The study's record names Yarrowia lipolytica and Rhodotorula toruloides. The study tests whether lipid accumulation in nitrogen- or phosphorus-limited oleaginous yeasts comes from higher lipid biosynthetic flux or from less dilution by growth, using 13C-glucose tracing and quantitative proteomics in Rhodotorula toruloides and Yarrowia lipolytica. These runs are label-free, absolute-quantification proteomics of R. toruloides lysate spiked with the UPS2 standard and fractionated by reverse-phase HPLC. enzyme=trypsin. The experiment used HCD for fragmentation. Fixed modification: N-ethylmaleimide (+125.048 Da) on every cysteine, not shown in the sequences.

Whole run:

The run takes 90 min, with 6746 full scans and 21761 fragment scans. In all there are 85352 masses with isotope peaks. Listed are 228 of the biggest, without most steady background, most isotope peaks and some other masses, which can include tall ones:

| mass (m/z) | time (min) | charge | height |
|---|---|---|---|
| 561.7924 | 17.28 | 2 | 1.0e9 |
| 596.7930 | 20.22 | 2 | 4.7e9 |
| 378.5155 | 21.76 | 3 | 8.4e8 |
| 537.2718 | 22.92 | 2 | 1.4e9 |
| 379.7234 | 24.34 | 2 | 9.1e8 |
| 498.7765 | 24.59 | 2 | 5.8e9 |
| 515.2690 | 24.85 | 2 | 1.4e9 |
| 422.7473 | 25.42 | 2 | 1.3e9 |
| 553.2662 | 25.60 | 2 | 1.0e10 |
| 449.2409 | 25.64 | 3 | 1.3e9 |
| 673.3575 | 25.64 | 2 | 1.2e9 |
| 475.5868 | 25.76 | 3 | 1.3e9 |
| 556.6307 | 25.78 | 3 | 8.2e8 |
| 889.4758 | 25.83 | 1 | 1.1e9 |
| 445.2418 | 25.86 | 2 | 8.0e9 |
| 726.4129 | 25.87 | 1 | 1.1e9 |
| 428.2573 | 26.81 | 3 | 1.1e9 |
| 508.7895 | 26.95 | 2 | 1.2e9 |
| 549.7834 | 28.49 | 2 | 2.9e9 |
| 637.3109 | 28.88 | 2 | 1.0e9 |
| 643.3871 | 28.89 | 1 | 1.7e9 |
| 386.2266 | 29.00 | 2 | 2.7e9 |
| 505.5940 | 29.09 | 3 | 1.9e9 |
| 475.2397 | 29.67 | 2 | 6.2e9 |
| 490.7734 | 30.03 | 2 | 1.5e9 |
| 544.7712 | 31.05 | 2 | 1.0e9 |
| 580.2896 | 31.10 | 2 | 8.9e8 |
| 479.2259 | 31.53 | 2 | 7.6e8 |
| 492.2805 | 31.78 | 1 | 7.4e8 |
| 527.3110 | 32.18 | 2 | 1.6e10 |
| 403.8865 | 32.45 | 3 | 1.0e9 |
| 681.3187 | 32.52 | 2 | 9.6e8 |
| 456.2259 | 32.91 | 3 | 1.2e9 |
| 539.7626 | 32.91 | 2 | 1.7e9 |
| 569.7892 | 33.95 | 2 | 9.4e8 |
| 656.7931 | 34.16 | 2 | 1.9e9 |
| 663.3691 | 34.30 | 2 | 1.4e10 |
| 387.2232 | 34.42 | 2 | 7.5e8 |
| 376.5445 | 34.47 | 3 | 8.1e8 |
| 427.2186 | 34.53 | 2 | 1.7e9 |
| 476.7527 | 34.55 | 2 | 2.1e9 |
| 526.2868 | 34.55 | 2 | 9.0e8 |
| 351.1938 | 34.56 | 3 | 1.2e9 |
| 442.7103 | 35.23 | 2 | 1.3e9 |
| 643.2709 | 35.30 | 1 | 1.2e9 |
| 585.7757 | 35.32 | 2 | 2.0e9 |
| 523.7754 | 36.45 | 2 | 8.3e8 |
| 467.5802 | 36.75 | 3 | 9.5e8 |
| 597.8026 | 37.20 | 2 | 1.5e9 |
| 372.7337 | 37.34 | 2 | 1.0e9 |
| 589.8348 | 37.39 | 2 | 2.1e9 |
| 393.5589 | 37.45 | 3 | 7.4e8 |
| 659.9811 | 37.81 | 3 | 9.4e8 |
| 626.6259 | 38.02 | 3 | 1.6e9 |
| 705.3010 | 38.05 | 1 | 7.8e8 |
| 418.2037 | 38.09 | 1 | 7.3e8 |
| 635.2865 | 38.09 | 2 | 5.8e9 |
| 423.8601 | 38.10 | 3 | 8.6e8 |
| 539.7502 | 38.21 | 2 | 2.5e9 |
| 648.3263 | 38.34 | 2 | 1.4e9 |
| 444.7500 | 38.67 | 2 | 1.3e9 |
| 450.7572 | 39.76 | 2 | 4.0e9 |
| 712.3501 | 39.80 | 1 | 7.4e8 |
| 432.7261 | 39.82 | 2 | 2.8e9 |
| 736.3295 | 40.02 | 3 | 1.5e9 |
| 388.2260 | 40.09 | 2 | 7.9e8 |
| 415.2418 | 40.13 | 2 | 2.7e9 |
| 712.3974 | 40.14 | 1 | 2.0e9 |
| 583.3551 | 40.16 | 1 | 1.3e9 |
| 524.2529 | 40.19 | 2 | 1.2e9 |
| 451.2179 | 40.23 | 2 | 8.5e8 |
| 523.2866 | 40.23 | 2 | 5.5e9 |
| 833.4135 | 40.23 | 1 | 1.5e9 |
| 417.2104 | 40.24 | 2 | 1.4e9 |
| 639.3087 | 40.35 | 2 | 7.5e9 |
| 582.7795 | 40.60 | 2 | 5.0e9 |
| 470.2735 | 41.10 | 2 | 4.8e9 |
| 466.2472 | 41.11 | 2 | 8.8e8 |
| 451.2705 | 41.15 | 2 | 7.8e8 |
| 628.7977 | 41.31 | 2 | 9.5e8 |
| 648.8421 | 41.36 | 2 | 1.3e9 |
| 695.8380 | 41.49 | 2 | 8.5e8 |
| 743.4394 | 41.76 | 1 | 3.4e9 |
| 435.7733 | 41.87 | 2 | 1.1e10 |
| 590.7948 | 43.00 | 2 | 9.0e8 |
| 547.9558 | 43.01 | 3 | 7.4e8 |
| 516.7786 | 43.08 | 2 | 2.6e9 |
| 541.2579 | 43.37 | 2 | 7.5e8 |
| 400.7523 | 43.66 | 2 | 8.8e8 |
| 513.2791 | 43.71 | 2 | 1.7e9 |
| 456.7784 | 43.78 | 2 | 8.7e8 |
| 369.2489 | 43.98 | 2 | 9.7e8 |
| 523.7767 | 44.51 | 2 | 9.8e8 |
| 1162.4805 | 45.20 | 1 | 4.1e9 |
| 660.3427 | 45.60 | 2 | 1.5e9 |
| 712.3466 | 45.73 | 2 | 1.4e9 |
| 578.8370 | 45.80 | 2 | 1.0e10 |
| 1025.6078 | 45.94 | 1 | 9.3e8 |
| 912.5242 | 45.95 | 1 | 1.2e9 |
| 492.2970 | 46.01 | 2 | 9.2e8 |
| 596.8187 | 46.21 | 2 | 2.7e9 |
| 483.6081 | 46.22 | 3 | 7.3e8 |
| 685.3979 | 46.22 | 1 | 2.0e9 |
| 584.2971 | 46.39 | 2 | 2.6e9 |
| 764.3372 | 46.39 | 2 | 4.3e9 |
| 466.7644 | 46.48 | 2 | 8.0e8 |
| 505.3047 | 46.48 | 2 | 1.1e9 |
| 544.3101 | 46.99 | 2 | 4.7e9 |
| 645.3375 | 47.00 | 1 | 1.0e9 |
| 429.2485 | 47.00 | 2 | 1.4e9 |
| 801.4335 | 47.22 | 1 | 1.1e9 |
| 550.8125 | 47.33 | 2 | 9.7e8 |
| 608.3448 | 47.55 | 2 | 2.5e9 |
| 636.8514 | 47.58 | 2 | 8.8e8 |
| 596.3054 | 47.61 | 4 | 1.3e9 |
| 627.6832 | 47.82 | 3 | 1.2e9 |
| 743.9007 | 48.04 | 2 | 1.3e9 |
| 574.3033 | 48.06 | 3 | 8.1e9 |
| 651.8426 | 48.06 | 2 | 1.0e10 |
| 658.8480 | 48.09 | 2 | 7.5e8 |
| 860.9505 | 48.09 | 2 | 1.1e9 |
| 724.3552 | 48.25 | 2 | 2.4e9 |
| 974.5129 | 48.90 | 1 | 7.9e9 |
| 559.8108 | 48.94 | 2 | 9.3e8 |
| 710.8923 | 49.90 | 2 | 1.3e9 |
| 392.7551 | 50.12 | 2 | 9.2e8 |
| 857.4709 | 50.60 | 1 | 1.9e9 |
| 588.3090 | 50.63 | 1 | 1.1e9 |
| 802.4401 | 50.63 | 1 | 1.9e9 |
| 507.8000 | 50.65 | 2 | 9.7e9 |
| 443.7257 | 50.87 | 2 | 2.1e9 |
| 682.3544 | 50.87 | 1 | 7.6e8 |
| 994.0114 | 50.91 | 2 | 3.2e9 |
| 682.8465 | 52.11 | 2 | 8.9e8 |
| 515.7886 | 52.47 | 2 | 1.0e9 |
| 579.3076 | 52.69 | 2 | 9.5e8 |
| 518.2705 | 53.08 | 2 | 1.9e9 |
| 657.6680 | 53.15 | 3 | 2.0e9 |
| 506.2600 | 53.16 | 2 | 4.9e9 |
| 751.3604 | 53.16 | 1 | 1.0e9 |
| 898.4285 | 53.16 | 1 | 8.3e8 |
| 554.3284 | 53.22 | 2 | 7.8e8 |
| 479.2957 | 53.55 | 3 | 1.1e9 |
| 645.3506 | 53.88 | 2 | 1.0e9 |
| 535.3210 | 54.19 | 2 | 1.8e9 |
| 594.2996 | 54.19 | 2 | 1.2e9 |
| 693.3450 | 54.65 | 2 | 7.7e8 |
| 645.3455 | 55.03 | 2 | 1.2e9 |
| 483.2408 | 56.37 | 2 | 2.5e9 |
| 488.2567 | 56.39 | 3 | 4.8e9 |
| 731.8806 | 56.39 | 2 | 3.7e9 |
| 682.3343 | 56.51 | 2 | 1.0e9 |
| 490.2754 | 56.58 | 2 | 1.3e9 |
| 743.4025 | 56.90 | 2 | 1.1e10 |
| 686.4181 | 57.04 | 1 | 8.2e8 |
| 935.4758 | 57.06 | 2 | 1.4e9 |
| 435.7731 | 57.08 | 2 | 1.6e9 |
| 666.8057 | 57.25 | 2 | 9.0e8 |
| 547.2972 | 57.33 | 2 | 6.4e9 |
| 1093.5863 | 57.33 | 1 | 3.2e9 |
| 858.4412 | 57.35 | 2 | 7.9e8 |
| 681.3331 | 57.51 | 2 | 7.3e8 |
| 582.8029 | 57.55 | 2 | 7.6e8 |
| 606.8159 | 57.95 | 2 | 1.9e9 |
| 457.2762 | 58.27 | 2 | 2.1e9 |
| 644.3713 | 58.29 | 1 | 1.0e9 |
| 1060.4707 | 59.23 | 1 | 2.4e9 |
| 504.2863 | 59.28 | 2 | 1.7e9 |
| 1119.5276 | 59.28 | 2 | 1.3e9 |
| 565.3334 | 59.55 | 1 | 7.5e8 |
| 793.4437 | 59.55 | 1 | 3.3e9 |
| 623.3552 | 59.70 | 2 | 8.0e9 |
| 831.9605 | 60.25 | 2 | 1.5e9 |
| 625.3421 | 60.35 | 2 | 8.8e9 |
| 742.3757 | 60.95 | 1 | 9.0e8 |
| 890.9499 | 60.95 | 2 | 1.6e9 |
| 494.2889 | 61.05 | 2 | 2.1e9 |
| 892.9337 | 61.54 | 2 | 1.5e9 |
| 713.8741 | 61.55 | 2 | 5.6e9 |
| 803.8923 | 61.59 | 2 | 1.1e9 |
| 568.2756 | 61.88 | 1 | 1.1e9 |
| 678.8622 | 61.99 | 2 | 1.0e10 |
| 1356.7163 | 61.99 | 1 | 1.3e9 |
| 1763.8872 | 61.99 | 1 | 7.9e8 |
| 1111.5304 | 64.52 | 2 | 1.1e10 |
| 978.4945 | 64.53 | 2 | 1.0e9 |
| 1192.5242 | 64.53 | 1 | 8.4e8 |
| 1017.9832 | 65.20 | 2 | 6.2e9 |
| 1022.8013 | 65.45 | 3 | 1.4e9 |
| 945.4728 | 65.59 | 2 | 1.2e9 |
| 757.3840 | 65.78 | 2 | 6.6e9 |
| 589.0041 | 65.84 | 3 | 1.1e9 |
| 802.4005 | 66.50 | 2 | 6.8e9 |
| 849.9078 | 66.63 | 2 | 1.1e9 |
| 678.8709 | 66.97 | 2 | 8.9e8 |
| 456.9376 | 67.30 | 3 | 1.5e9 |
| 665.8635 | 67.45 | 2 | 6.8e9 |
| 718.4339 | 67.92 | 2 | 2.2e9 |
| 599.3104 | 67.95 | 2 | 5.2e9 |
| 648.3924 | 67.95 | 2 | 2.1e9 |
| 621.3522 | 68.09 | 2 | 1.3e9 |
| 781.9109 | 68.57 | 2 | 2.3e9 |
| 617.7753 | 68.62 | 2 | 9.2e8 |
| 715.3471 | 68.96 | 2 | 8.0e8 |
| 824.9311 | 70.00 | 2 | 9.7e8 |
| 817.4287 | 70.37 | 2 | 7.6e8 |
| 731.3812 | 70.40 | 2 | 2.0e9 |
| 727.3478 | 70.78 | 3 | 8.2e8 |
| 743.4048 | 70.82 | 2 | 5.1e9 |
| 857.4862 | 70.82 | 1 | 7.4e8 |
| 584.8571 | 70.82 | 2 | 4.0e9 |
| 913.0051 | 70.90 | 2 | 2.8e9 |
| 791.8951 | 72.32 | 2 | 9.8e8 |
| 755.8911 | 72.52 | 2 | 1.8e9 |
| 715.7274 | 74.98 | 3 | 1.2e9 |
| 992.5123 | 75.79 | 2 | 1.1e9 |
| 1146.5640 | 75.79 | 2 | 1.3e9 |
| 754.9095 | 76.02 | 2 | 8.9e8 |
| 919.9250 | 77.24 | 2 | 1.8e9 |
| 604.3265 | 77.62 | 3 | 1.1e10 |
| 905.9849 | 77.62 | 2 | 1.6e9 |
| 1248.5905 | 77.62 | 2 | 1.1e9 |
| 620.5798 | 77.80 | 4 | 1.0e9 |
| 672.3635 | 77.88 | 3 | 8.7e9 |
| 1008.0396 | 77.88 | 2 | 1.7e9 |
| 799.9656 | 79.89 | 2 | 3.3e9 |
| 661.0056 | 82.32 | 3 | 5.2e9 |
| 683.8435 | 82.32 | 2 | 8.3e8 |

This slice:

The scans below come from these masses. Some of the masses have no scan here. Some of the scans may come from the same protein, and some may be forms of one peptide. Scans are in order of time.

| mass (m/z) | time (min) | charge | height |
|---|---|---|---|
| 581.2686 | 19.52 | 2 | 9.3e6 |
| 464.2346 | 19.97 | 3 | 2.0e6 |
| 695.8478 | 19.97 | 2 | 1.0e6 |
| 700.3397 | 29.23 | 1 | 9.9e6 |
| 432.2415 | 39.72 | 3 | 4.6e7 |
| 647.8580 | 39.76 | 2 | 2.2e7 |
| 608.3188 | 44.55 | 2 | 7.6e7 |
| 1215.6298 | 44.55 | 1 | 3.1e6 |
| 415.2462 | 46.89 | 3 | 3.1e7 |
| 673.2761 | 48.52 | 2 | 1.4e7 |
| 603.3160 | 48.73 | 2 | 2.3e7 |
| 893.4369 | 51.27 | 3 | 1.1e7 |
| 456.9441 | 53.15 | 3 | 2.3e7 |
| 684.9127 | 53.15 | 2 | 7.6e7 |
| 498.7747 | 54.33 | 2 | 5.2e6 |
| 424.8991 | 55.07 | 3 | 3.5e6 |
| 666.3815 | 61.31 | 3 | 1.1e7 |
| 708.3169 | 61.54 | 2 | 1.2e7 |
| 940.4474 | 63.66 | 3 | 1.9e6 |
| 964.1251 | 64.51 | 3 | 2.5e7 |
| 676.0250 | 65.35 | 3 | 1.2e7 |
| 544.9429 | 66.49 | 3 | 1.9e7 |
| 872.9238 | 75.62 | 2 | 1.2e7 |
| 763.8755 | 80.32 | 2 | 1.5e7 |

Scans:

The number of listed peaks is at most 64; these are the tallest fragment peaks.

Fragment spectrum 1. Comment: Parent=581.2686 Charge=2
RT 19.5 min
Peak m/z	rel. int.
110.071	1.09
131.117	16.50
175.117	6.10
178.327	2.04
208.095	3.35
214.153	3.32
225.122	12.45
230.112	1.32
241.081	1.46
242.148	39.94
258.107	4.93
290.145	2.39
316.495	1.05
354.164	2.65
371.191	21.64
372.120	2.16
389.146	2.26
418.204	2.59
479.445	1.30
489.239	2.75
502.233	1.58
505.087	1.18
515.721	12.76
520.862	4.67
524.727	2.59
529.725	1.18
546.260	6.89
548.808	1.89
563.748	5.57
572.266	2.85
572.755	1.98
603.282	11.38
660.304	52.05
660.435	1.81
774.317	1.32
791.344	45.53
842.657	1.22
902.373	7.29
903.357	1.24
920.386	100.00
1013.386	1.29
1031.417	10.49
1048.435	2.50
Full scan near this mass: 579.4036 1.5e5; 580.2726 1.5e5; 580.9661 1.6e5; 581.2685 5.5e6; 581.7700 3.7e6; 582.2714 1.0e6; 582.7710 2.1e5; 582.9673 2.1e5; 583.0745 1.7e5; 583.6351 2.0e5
Interpreted peaks: 175.117: y1 | 290.145: y2 | 418.204: y3 | 489.239: y4 | 546.260: y5 | 603.282: y6 | 660.304: y7 | 791.344: y8 | 920.386: y9 | 1048.435: y10 | 524.727: y10(2+) | 242.148: b2 | 371.191: b3 | 502.233: b4 | 774.317: y8-NH3 | 902.373: y9-H2O | 903.357: y9-NH3 | 1031.417: y10-NH3 | 515.721: y10-H2O(2+) | 225.122: b2-NH3 | 354.164: b3-NH3 | 214.153: a2 | 572.266: p-H2O(2+) | 572.755: p-NH3(2+) | 230.112: int QE-CO | 258.107: int QE | 389.146: int QEM
Best match: LQEMGGGAQDR
Match confidence: very high

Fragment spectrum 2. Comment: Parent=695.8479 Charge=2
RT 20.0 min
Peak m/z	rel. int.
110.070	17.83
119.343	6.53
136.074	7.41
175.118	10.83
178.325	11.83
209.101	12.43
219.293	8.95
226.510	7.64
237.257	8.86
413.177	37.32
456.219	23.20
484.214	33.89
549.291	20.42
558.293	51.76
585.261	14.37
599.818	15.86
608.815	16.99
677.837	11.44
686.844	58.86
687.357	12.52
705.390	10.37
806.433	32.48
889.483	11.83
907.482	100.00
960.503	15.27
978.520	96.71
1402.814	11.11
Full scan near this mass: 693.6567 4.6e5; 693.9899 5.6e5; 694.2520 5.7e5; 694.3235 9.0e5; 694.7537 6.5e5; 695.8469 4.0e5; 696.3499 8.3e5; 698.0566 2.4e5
Interpreted peaks: 175.118: y1 | 705.390: y7 | 806.433: y8 | 907.482: y9 | 978.520: y10 | 558.293: y11(2+) | 608.815: y12(2+) | 413.177: b4 | 484.214: b5 | 585.261: b6 | 960.503: y10-H2O | 549.291: y11-H2O(2+) | 456.219: a5 | 686.844: p-H2O(2+) | 209.101: int HA | 110.070: immonium H
Best match: SSTHATTSLTSAAR
Match confidence: very high

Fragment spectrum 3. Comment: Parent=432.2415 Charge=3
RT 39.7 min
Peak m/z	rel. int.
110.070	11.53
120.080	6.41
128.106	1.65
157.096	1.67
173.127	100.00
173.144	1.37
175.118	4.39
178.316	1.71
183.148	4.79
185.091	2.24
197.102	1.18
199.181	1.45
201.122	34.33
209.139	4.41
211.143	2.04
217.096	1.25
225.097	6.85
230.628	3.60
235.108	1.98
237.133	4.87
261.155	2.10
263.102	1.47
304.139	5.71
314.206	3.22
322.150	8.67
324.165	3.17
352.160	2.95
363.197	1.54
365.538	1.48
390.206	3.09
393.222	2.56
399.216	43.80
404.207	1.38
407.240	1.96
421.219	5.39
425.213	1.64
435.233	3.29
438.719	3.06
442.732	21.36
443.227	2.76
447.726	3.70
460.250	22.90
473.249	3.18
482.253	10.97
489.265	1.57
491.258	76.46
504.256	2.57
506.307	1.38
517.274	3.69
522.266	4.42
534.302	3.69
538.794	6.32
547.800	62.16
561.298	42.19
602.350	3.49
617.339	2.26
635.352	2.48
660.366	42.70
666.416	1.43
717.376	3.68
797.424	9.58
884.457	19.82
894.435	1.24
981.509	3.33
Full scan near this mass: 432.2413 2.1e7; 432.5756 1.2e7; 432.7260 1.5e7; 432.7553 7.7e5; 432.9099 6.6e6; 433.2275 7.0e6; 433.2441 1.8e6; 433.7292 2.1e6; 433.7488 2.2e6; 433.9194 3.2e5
Interpreted peaks: 175.118: y1 | 363.197: y3 | 460.250: y4 | 230.628: y4(2+) | 561.298: y5 | 660.366: y6 | 797.424: y7 | 399.216: y7(2+) | 884.457: y8 | 442.732: y8(2+) | 981.509: y9 | 491.258: y9(2+) | 547.800: y10(2+) | 365.538: y10(3+) | 201.122: b2 | 314.206: b3 | 635.352: b6 | 443.227: y4-NH3 | 390.206: y7-H2O(2+) | 482.253: y9-H2O(2+) | 538.794: y10-H2O(2+) | 617.339: b6-H2O | 173.127: a2 | 157.096: int PS-CO | 183.148: int LP-CO | 185.091: int PS | 197.102: int SH-CO | 209.139: int HV-CO | 211.143: int LP | 225.097: int SH | 237.133: int HV | 304.139: int PSH-H2O | 322.150: int PSH | 324.165: int SHV | 421.219: int PSHV | 425.213: int SHVT | 435.233: int LPSH | 522.266: int PSHVT | 110.070: immonium H
Best match: SLLPSHVTPSTR
Match confidence: very high

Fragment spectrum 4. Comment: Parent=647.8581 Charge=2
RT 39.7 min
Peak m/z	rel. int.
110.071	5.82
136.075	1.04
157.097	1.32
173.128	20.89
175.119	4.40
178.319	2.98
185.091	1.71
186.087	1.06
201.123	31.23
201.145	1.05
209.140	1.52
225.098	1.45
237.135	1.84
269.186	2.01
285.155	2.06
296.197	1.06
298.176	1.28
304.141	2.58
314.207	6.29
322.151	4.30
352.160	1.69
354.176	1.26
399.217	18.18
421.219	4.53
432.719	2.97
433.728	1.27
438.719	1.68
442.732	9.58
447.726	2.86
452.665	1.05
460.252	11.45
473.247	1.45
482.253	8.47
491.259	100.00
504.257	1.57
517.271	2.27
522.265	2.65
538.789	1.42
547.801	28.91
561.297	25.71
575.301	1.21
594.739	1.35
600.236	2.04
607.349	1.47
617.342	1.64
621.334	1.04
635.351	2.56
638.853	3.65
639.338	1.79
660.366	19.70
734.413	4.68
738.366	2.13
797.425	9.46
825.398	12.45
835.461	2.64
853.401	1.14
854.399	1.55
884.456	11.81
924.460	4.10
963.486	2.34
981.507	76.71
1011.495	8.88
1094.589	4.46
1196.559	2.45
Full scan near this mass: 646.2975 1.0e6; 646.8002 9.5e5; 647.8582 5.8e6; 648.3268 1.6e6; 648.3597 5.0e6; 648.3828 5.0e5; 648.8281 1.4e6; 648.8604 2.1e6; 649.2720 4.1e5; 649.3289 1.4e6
Same neutral mass as scan 3, in a different charge state and at about the same time. Recurring here: that scan's y6, y7, y7(2+), y8, y8(2+), y9, y9(2+) and y10(2+).
Interpreted peaks: 175.119: y1 | 460.252: y4 | 561.297: y5 | 660.366: y6 | 797.425: y7 | 399.217: y7(2+) | 884.456: y8 | 442.732: y8(2+) | 981.507: y9 | 491.259: y9(2+) | 1094.589: y10 | 547.801: y10(2+) | 201.123: b2 | 314.207: b3 | 635.351: b6 | 734.413: b7 | 835.461: b8 | 433.728: y8-H2O(2+) | 482.253: y9-H2O(2+) | 296.197: b3-H2O | 617.342: b6-H2O | 173.128: a2 | 638.853: p-H2O(2+) | 185.091: int PS | 209.140: int HV-CO | 225.098: int SH | 237.135: int HV | 298.176: int LPS | 304.141: int PSH-H2O | 322.151: int PSH | 421.219: int PSHV | 522.265: int PSHVT | 110.071: immonium H
Best match: SLLPSHVTPSTR
Match confidence: very high
Probable second peptide in the scan: VGQSVSYDEIAK (2+, m/z 648.33): 157.097: b2 | 285.155: b3 | 575.301: y5 | 738.366: y6 | 825.398: y7 | 924.460: y8 | 1011.495: y9

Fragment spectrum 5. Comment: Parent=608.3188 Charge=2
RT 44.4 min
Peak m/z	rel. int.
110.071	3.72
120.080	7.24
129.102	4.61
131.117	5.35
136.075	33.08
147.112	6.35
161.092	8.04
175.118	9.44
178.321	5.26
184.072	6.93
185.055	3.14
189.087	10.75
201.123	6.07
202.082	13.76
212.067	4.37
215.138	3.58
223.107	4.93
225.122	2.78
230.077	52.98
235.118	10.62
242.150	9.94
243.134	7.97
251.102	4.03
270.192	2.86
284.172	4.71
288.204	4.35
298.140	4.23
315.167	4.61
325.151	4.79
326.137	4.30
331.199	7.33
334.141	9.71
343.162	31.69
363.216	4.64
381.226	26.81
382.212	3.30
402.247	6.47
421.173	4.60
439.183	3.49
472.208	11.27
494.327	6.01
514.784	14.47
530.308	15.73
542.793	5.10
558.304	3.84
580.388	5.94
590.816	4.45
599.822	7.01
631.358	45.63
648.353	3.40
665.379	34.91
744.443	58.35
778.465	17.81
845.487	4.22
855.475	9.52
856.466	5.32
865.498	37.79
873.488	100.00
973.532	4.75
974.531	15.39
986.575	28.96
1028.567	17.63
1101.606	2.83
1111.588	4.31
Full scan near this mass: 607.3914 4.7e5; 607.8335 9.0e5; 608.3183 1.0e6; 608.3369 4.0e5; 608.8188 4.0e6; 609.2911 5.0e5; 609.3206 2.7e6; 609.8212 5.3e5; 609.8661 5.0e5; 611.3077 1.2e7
Interpreted peaks: 175.118: y1 | 288.204: y2 | 402.247: y3 | 530.308: y4 | 631.358: y5 | 744.443: y6 | 873.488: y7 | 986.575: y8 | 1101.606: y9 | 230.077: b2 | 343.162: b3 | 472.208: b4 | 855.475: y7-H2O | 856.466: y7-NH3 | 542.793: y9-NH3(2+) | 212.067: b2-H2O | 325.151: b3-H2O | 326.137: b3-NH3 | 202.082: a2 | 315.167: a3 | 599.822: p-NH3(2+) | 215.138: int LT | 243.134: int IE
Best match: NDIELTQNIR
Match confidence: very high

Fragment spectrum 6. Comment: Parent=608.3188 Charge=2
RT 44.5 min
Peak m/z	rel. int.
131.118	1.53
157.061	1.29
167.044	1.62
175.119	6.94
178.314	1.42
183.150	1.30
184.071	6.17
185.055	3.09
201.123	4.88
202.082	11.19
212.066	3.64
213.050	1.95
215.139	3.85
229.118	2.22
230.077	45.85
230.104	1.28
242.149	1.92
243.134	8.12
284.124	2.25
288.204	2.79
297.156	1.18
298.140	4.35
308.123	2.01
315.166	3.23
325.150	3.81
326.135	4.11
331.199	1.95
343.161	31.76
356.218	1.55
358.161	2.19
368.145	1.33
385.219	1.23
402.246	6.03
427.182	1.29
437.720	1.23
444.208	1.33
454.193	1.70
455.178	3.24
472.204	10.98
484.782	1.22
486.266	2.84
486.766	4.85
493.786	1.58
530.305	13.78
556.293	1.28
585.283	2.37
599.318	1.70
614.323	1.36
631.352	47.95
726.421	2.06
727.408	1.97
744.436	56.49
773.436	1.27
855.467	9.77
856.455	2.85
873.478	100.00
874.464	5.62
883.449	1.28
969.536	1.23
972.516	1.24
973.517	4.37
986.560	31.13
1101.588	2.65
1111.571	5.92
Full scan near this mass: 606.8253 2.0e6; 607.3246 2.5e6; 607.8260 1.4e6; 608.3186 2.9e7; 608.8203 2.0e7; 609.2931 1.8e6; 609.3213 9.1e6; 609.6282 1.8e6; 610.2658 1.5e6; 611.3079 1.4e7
The same precursor as scan 5 and at about the same time. Shared peaks include that scan's y2, y3, y4, y5, y6, y7, y8 and y9.
Interpreted peaks: 175.119: y1 | 288.204: y2 | 402.246: y3 | 530.305: y4 | 631.352: y5 | 744.436: y6 | 873.478: y7 | 986.560: y8 | 493.786: y8(2+) | 1101.588: y9 | 230.077: b2 | 343.161: b3 | 472.204: b4 | 585.283: b5 | 385.219: y3-NH3 | 614.323: y5-NH3 | 726.421: y6-H2O | 727.408: y6-NH3 | 855.467: y7-H2O | 856.455: y7-NH3 | 969.536: y8-NH3 | 484.782: y8-H2O(2+) | 212.066: b2-H2O | 213.050: b2-NH3 | 325.150: b3-H2O | 326.135: b3-NH3 | 454.193: b4-H2O | 455.178: b4-NH3 | 202.082: a2 | 315.166: a3 | 444.208: a4 | 599.318: p-H2O(2+) | 201.123: int DI-CO | 215.139: int LT | 229.118: int DI | 243.134: int IE | 356.218: int IEL | 358.161: int DIE
Best match: NDIELTQNIR
Match confidence: very high

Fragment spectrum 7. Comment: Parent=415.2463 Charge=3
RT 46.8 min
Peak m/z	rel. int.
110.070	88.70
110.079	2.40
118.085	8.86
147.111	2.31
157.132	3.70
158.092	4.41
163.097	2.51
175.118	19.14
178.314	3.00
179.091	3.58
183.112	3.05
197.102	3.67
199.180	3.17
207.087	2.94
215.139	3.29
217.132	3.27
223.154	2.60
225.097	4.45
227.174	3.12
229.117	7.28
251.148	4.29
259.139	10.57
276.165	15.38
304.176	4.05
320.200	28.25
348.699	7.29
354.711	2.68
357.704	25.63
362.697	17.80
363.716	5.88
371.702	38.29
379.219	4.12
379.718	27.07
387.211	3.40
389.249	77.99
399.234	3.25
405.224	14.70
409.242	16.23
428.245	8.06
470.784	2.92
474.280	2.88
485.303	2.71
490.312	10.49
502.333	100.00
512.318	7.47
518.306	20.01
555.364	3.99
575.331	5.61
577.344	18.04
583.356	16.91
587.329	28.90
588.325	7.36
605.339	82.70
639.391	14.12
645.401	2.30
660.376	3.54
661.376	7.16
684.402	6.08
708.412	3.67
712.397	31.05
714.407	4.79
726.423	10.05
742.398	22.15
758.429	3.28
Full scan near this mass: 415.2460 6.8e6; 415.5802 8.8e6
Interpreted peaks: 175.118: y1 | 276.165: y2 | 389.249: y3 | 502.333: y4 | 639.391: y5 | 320.200: y5(2+) | 726.423: y6 | 363.716: y6(2+) | 470.784: y8(2+) | 304.176: b2 | 405.224: b3 | 518.306: b4 | 605.339: b5 | 742.398: b6 | 371.702: b6(2+) | 428.245: b7(2+) | 158.092: y1-NH3 | 259.139: y2-NH3 | 485.303: y4-NH3 | 708.412: y6-H2O | 354.711: y6-H2O(2+) | 387.211: b3-H2O | 587.329: b5-H2O | 362.697: b6-H2O(2+) | 490.312: a4 | 577.344: a5 | 714.407: a6 | 409.242: p-H2O(3+) | 197.102: int SH-CO | 199.180: int LI-CO | 207.087: int SH-H2O | 215.139: int TL | 223.154: int HL-CO | 225.097: int SH | 227.174: int LI | 251.148: int HL | 110.070: immonium H
Best match: RFTLSHLITR
Match confidence: very high

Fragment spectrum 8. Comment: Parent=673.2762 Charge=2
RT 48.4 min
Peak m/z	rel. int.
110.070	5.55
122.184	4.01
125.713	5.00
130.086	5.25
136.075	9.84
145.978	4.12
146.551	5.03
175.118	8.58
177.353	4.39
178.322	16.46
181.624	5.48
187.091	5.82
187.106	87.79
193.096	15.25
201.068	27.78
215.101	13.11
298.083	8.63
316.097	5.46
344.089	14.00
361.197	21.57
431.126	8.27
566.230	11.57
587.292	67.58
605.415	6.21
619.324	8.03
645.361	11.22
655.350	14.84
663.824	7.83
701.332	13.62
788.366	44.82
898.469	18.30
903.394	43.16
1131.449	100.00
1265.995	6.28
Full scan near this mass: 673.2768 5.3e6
Interpreted peaks: 175.118: y1 | 361.197: y2 | 587.292: y4 | 701.332: y5 | 788.366: y6 | 903.394: y7 | 1131.449: y8 | 566.230: y8(2+) | 215.101: b2 | 187.106: a2 | 316.097: int CD-CO | 344.089: int CD
Best match: DVCDSNPEWR
Match confidence: very high

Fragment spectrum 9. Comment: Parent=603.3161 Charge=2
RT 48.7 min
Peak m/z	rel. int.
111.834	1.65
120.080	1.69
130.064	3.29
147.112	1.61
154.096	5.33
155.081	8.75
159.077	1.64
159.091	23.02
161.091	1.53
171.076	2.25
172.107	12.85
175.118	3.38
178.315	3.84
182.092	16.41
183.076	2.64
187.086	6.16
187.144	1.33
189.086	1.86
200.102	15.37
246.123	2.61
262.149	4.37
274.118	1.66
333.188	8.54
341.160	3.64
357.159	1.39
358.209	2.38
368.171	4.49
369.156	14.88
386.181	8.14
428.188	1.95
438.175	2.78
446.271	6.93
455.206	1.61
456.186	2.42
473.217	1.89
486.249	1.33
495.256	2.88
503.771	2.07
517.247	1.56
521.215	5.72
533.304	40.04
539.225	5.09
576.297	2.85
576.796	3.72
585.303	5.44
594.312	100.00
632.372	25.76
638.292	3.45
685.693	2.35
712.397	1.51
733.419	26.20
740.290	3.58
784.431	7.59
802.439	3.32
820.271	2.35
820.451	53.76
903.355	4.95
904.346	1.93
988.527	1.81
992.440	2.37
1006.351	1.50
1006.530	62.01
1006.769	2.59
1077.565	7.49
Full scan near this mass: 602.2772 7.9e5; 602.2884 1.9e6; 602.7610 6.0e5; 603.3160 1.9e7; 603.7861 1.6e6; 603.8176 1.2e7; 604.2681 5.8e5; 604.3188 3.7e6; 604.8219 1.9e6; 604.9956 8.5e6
Interpreted peaks: 175.118: y1 | 262.149: y2 | 333.188: y3 | 446.271: y4 | 533.304: y5 | 632.372: y6 | 733.419: y7 | 820.451: y8 | 1006.530: y9 | 503.771: y9(2+) | 1077.565: y10 | 200.102: b2 | 386.181: b3 | 473.217: b4 | 358.209: y7-H2O(2+) | 802.439: y8-H2O | 988.527: y9-H2O | 495.256: y9-NH3(2+) | 182.092: b2-H2O | 183.076: b2-NH3 | 368.171: b3-H2O | 369.156: b3-NH3 | 455.206: b4-H2O | 456.186: b4-NH3 | 172.107: a2 | 594.312: p-H2O(2+) | 159.077: int AS | 161.091: int ST-CO | 171.076: int ST-H2O | 189.086: int ST | 246.123: int WS-CO | 274.118: int WS | 159.091: immonium W
Best match: QAWSTVSLASR
Match confidence: very high

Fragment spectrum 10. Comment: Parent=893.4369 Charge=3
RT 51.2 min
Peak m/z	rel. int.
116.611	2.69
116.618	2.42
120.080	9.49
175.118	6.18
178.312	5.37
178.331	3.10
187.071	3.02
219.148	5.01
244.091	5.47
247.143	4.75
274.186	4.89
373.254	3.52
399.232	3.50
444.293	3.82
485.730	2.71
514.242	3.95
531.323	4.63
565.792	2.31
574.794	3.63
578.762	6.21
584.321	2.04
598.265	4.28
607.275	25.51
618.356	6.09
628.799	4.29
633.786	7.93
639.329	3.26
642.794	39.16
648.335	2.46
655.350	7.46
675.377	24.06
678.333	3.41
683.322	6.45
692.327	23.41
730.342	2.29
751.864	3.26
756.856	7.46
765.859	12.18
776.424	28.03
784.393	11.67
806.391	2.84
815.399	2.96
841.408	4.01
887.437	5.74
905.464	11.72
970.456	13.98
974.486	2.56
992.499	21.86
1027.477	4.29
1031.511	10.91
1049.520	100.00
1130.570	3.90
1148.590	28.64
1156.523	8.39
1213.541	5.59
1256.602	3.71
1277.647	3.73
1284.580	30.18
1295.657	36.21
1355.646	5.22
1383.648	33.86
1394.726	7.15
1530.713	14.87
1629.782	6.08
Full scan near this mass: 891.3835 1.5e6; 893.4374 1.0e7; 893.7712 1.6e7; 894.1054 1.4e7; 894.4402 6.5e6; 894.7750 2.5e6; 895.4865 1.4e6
Interpreted peaks: 175.118: y1 | 274.186: y2 | 373.254: y3 | 444.293: y4 | 531.323: y5 | 618.356: y6 | 675.377: y7 | 776.424: y8 | 905.464: y9 | 992.499: y10 | 1049.520: y11 | 1148.590: y12 | 574.794: y12(2+) | 1295.657: y13 | 648.335: y13(2+) | 1394.726: y14 | 399.232: b3 | 655.350: b7 | 784.393: b8 | 841.408: b9 | 970.456: b10 | 485.730: b10(2+) | 1027.477: b11 | 514.242: b11(2+) | 1156.523: b12 | 578.762: b12(2+) | 1213.541: b13 | 607.275: b13(2+) | 1284.580: b14 | 642.794: b14(2+) | 1383.648: b15 | 692.327: b15(2+) | 1530.713: b16 | 765.859: b16(2+) | 1629.782: b17 | 815.399: b17(2+) | 974.486: y10-H2O | 1031.511: y11-H2O | 1130.570: y12-H2O | 565.792: y12-H2O(2+) | 1277.647: y13-H2O | 639.329: y13-H2O(2+) | 598.265: b13-H2O(2+) | 633.786: b14-H2O(2+) | 683.322: b15-H2O(2+) | 756.856: b16-H2O(2+) | 806.391: b17-H2O(2+) | 1355.646: a15 | 187.071: int EG | 219.148: int VF-CO | 244.091: int GEG | 247.143: int VF | 120.080: immonium F
Best match: RLEGAGAEGEGEGAVFVGSETGSSAVVR
Match confidence: very high

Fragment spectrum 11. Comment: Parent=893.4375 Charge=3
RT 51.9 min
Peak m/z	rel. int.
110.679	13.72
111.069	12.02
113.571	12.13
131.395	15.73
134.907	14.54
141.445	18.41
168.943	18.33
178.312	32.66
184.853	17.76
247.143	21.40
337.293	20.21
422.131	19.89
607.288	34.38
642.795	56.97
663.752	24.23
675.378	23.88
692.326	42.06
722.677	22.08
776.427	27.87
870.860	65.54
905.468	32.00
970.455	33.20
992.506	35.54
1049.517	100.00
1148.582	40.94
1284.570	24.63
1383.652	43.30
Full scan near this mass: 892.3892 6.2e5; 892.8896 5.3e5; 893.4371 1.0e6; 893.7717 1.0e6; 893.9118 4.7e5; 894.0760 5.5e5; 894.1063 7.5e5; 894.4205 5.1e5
Same precursor as scan 10. Shared peaks include that scan's b15, b15(2+), y7, y8, y9, y10, y11 and y12.
Interpreted peaks: 675.378: y7 | 776.427: y8 | 905.468: y9 | 992.506: y10 | 1049.517: y11 | 1148.582: y12 | 970.455: b10 | 1284.570: b14 | 642.795: b14(2+) | 1383.652: b15 | 692.326: b15(2+) | 247.143: int VF
Best match: RLEGAGAEGEGEGAVFVGSETGSSAVVR
Match confidence: high

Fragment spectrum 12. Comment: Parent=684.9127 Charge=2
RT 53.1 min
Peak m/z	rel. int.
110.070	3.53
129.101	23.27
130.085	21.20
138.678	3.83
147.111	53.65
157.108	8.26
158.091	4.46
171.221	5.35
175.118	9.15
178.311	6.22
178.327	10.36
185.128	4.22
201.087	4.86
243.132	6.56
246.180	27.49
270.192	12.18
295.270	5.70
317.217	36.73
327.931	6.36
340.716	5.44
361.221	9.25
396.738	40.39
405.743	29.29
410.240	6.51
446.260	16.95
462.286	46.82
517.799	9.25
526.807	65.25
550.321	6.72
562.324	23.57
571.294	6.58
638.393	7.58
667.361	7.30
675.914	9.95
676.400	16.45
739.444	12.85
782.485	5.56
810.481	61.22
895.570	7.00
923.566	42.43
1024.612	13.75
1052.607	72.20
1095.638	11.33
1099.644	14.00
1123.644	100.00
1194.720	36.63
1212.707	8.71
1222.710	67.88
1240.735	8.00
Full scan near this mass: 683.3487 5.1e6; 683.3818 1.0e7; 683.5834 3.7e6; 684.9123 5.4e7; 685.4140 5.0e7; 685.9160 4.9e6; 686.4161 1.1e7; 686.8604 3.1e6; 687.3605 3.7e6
Interpreted peaks: 147.111: y1 | 246.180: y2 | 317.217: y3 | 446.260: y4 | 1099.644: y11 | 550.321: y11(2+) | 1212.707: y12 | 270.192: b2 | 638.393: b6 | 739.444: b7 | 810.481: b8 | 405.743: b8(2+) | 923.566: b9 | 462.286: b9(2+) | 1052.607: b10 | 526.807: b10(2+) | 1123.644: b11 | 562.324: b11(2+) | 1222.710: b12 | 129.101: y1-H2O | 130.085: y1-NH3 | 361.221: b7-H2O(2+) | 396.738: b8-H2O(2+) | 517.799: b10-H2O(2+) | 782.485: a8 | 895.570: a9 | 1024.612: a10 | 1194.720: a12 | 675.914: p-H2O(2+) | 676.400: p-NH3(2+) | 185.128: int AI | 201.087: int EA | 243.132: int IE
Best match: RLPGTITAIEAVK
Match confidence: very high

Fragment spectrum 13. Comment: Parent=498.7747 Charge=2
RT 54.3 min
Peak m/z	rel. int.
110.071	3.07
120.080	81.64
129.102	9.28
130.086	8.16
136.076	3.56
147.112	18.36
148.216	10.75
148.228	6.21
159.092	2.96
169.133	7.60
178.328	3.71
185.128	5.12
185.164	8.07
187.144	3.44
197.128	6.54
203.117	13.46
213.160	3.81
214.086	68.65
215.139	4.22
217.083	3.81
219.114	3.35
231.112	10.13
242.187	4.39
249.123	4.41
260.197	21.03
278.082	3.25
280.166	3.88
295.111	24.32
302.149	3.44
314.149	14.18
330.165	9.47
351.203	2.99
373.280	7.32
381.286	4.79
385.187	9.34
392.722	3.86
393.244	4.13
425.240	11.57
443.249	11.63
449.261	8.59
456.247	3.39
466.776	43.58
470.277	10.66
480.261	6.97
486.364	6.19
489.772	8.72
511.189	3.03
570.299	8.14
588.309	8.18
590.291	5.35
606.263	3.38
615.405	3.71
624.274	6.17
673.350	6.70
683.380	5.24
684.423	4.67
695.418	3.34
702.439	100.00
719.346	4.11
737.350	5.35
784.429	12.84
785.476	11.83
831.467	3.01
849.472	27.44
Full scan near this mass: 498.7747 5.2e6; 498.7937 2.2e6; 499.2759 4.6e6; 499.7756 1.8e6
Interpreted peaks: 147.112: y1 | 260.197: y2 | 373.280: y3 | 486.364: y4 | 615.405: y5 | 702.439: y6 | 849.472: y7 | 425.240: y7(2+) | 295.111: b2 | 511.189: b4 | 624.274: b5 | 737.350: b6 | 129.102: y1-H2O | 130.086: y1-NH3 | 242.187: y2-H2O | 684.423: y6-H2O | 785.476: y7-CH4SO | 831.467: y7-H2O | 393.244: y7-CH4SO(2+) | 231.112: b2-CH4SO | 606.263: b5-H2O | 673.350: b6-CH4SO | 719.346: b6-H2O | 466.776: p-CH4SO(2+) | 489.772: p-H2O(2+) | 217.083: int SE | 330.165: int SEL | 443.249: int SELI | 120.080: immonium F
Best match: FM[+15.9949]SELILK
Match confidence: very high

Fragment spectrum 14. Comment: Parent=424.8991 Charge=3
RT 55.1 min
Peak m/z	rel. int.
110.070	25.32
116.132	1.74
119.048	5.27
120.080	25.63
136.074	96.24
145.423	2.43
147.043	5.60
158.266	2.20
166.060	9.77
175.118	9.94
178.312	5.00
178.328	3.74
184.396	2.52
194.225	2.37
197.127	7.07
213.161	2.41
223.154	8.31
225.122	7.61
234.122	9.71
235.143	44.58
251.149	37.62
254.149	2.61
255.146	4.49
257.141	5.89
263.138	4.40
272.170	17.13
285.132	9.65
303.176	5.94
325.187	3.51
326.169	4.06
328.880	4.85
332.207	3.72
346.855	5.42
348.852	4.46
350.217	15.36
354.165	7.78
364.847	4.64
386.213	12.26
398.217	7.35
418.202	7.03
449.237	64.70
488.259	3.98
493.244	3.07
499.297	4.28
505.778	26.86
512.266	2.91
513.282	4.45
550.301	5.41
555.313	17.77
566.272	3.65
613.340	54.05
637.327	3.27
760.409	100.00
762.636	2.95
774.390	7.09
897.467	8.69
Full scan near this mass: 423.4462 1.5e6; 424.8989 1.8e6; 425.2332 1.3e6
Interpreted peaks: 175.118: y1 | 272.170: y2 | 386.213: y3 | 499.297: y4 | 613.340: y6 | 760.409: y7 | 897.467: y8 | 449.237: y8(2+) | 505.778: y9(2+) | 555.313: y10(2+) | 263.138: b2 | 513.282: b4 | 257.141: b4(2+) | 774.390: b7 | 255.146: y2-NH3 | 235.143: a2 | 213.161: int VL | 223.154: int LH-CO | 251.149: int LH | 285.132: int HF | 325.187: int LNP | 350.217: int VLH | 398.217: int LHF | 110.070: immonium H | 120.080: immonium F | 136.074: immonium Y
Best match: YVLHFGGLNPR
Match confidence: very high

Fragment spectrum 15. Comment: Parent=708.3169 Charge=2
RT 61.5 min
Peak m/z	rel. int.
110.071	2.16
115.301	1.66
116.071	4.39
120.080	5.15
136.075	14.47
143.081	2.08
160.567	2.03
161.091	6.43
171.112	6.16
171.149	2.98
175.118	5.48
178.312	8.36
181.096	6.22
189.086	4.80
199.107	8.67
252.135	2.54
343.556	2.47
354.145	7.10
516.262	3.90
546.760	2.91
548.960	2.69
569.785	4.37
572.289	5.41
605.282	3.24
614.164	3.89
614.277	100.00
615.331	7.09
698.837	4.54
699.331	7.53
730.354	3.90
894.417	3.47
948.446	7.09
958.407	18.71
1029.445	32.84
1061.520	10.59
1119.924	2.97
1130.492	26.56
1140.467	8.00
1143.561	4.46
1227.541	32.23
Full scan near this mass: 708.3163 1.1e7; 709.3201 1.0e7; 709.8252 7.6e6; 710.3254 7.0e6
Interpreted peaks: 175.118: y1 | 516.262: y3 | 615.331: y4 | 730.354: y5 | 958.407: y6 | 1029.445: y7 | 1130.492: y8 | 1227.541: y9 | 614.277: y9(2+) | 189.086: b2 | 161.091: a2 | 171.112: int TP-CO | 181.096: int TP-H2O | 199.107: int TP
Best match: STPTACDVCLR
Match confidence: very high

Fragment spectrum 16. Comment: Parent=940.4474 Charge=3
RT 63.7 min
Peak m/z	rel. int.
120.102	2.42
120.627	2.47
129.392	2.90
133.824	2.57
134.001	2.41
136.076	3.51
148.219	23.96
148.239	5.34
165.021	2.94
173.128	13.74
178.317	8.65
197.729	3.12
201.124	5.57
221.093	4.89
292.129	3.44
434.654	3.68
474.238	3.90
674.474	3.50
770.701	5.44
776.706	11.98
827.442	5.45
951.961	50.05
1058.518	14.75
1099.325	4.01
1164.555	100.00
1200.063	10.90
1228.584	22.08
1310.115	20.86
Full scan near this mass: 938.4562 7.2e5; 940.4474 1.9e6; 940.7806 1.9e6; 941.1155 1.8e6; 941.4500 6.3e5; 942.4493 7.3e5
Interpreted peaks: 951.961: y16(2+) | 1058.518: y18(2+) | 1164.555: y20(2+) | 1200.063: y21(2+) | 1228.584: y22(2+) | 1310.115: y23(2+) | 201.124: b2 | 474.238: b5-H2O | 173.128: a2 | 221.093: int YG | 292.129: int YGA | 136.076: immonium Y
Best match: TVYGAPDNVPISESSPLRPESCYGR
Match confidence: high

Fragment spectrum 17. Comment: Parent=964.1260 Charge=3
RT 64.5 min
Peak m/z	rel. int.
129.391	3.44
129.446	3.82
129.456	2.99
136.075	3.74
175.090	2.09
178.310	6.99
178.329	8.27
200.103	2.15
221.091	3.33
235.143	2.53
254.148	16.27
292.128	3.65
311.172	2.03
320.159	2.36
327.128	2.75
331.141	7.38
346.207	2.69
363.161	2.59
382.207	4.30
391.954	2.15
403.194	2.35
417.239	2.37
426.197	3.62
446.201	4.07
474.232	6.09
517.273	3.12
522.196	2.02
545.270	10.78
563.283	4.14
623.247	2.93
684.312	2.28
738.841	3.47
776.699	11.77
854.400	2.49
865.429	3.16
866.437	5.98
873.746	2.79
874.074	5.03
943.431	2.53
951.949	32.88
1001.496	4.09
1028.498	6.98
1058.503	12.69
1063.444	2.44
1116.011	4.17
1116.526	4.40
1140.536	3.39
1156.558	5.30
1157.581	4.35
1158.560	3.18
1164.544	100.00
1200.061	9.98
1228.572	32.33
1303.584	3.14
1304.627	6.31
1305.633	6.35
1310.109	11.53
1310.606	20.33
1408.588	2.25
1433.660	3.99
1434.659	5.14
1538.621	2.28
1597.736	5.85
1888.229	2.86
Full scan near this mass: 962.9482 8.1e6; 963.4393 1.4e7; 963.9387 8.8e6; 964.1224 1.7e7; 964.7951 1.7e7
Against scan 16, this peptide measures about 71.04 Da heavier. The peaks in common include scan 16's y16(2+), y18(2+), y20(2+), y21(2+), y22(2+) and y23(2+).
Interpreted peaks: 623.247: y4 | 738.841: y12(2+) | 951.949: y16(2+) | 1001.496: y17(2+) | 1058.503: y18(2+) | 1116.011: y19(2+) | 1164.544: y20(2+) | 1200.061: y21(2+) | 1228.572: y22(2+) | 1310.109: y23(2+) | 563.283: b6 | 943.431: y16-NH3(2+) | 254.148: b3-H2O | 474.232: b5-H2O | 545.270: b6-H2O | 221.091: int YG | 292.128: int YGA | 311.172: int NVP | 320.159: int VYG | 327.128: int PDN | 426.197: int PDNV | 136.075: immonium Y | 1310.606: y23(2+) iso1
Best match: ATVYGAPDNVPISESSPLRPESCYGR
Match confidence: high

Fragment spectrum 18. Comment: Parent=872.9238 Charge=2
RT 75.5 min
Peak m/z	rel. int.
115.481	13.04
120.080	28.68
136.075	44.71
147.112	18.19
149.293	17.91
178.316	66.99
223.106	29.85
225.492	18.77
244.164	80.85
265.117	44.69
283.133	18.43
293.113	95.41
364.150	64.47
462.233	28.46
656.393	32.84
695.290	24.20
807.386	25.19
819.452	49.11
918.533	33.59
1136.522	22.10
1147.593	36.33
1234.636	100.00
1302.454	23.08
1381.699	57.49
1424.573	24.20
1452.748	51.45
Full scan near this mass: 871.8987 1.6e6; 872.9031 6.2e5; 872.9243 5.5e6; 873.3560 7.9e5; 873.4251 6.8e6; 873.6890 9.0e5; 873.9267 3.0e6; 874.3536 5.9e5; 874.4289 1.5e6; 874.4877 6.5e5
Interpreted peaks: 147.112: y1 | 244.164: y2 | 656.393: y6 | 819.452: y7 | 918.533: y8 | 1147.593: y10 | 1234.636: y11 | 1381.699: y12 | 1452.748: y13 | 293.113: b2 | 364.150: b3 | 265.117: a2 | 120.080: immonium F | 136.075: immonium Y
Best match: YEAFSDNVYGELLPK
Match confidence: very high

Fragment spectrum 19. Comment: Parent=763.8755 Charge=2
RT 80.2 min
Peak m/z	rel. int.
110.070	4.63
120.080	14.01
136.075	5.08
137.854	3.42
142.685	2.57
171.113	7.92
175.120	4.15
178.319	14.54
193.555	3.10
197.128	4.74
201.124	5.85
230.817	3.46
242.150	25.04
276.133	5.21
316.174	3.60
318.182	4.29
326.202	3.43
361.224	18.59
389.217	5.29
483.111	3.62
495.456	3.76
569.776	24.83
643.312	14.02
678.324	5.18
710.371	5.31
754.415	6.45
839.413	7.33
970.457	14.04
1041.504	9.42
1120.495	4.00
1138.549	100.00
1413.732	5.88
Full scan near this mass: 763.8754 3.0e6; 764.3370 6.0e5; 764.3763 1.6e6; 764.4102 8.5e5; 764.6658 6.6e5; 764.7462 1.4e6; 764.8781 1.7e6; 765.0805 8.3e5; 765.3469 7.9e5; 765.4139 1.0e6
Interpreted peaks: 175.120: y1 | 710.371: y5 | 839.413: y6 | 970.457: y7 | 1041.504: y8 | 1138.549: y9 | 569.776: y9(2+) | 643.312: y10(2+) | 171.113: b2 | 242.150: b3 | 389.217: b4 | 361.224: a4 | 120.080: immonium F | 136.075: immonium Y
Best match: LGAFPAMEYSVWR
Match confidence: very high

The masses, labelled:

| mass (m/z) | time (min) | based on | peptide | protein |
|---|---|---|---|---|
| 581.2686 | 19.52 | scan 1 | LQEMGGGAQDR | CPSF A subunit region-domain containing protein (A0A0K3CBU2) |
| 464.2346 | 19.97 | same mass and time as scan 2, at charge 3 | SSTHATTSLTSAAR | CPSF A subunit region-domain containing protein (A0A0K3CBU2) |
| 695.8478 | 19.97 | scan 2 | SSTHATTSLTSAAR | CPSF A subunit region-domain containing protein (A0A0K3CBU2) |
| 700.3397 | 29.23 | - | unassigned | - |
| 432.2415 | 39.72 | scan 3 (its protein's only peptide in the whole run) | SLLPSHVTPSTR | Squalene monooxygenase (A0A0K3CH94) (rests on one peptide) |
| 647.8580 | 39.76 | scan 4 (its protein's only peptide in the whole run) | SLLPSHVTPSTR | Squalene monooxygenase (A0A0K3CH94) (rests on one peptide) |
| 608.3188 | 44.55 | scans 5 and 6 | NDIELTQNIR | BY PROTMAP: gi|647396754|emb|CDR39251.1| RHTO0S04e03246g1_1 [Rhodosporidium toruloides] (A0A0K3CK11) |
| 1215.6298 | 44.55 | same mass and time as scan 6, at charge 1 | NDIELTQNIR | BY PROTMAP: gi|647396754|emb|CDR39251.1| RHTO0S04e03246g1_1 [Rhodosporidium toruloides] (A0A0K3CK11) |
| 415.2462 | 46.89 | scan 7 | RFTLSHLITR | CPSF A subunit region-domain containing protein (A0A0K3CBU2) |
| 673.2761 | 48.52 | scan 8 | DVCDSNPEWR | UDP-glucose 4-epimerase (A0A0K3C7N3) |
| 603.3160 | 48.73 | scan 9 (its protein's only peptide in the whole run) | QAWSTVSLASR | Bestrophin/UPF0187 protein (A0A511KQ24) (rests on one peptide) |
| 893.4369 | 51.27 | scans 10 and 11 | RLEGAGAEGEGEGAVFVGSETGSSAVVR | CPSF A subunit region-domain containing protein (A0A0K3CBU2) |
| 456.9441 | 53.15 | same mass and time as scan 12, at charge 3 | RLPGTITAIEAVK | CPSF A subunit region-domain containing protein (A0A0K3CBU2) |
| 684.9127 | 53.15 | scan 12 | RLPGTITAIEAVK | CPSF A subunit region-domain containing protein (A0A0K3CBU2) |
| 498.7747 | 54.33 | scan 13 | FM[+15.9949]SELILK | UDP-glucose 4-epimerase (A0A0K3C7N3) |
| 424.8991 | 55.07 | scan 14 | YVLHFGGLNPR | CPSF A subunit region-domain containing protein (A0A0K3CBU2) |
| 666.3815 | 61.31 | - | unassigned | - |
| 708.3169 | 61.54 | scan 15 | STPTACDVCLR | BY PROTMAP: gi|647396754|emb|CDR39251.1| RHTO0S04e03246g1_1 [Rhodosporidium toruloides] (A0A0K3CK11) |
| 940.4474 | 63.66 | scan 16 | TVYGAPDNVPISESSPLRPESCYGR | UDP-glucose 4-epimerase (A0A0K3C7N3) |
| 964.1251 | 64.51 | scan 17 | ATVYGAPDNVPISESSPLRPESCYGR | UDP-glucose 4-epimerase (A0A0K3C7N3) |
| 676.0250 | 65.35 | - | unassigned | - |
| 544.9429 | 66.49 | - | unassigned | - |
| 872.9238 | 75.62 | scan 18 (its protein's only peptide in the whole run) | YEAFSDNVYGELLPK | Histone-lysine N-methyltransferase, H3 lysine-79 specific (A0A0K3CBZ1) (rests on one peptide) |
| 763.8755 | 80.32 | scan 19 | LGAFPAMEYSVWR | BY PROTMAP: gi|647396754|emb|CDR39251.1| RHTO0S04e03246g1_1 [Rhodosporidium toruloides] (A0A0K3CK11) |

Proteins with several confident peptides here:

- Scans 1, 2, 7, 10, 11, 12 and 14: 6 peptides of CPSF A subunit region-domain containing protein (FGENESH: predicted gene_6.2, A0A0K3CBU2). These scans cover residues 74-96, 234-247, 499-526, 926-936 and 1517-1527 of its 1587 residues.
- Scans 5, 6, 15 and 19: 3 peptides of BY PROTMAP: gi|647396754|emb|CDR39251.1| RHTO0S04e03246g1_1 [Rhodosporidium toruloides] (FGENESH: predicted gene_9.224, A0A0K3CK11). These scans cover residues 414-424, 499-511 and 575-584 of its 819 residues.
- Scans 8, 13, 16 and 17: 4 peptides of UDP-glucose 4-epimerase (FGENESH: predicted gene_1.533, A0A0K3C7N3). These scans cover residues 149-174 and 177-194 of its 380 residues.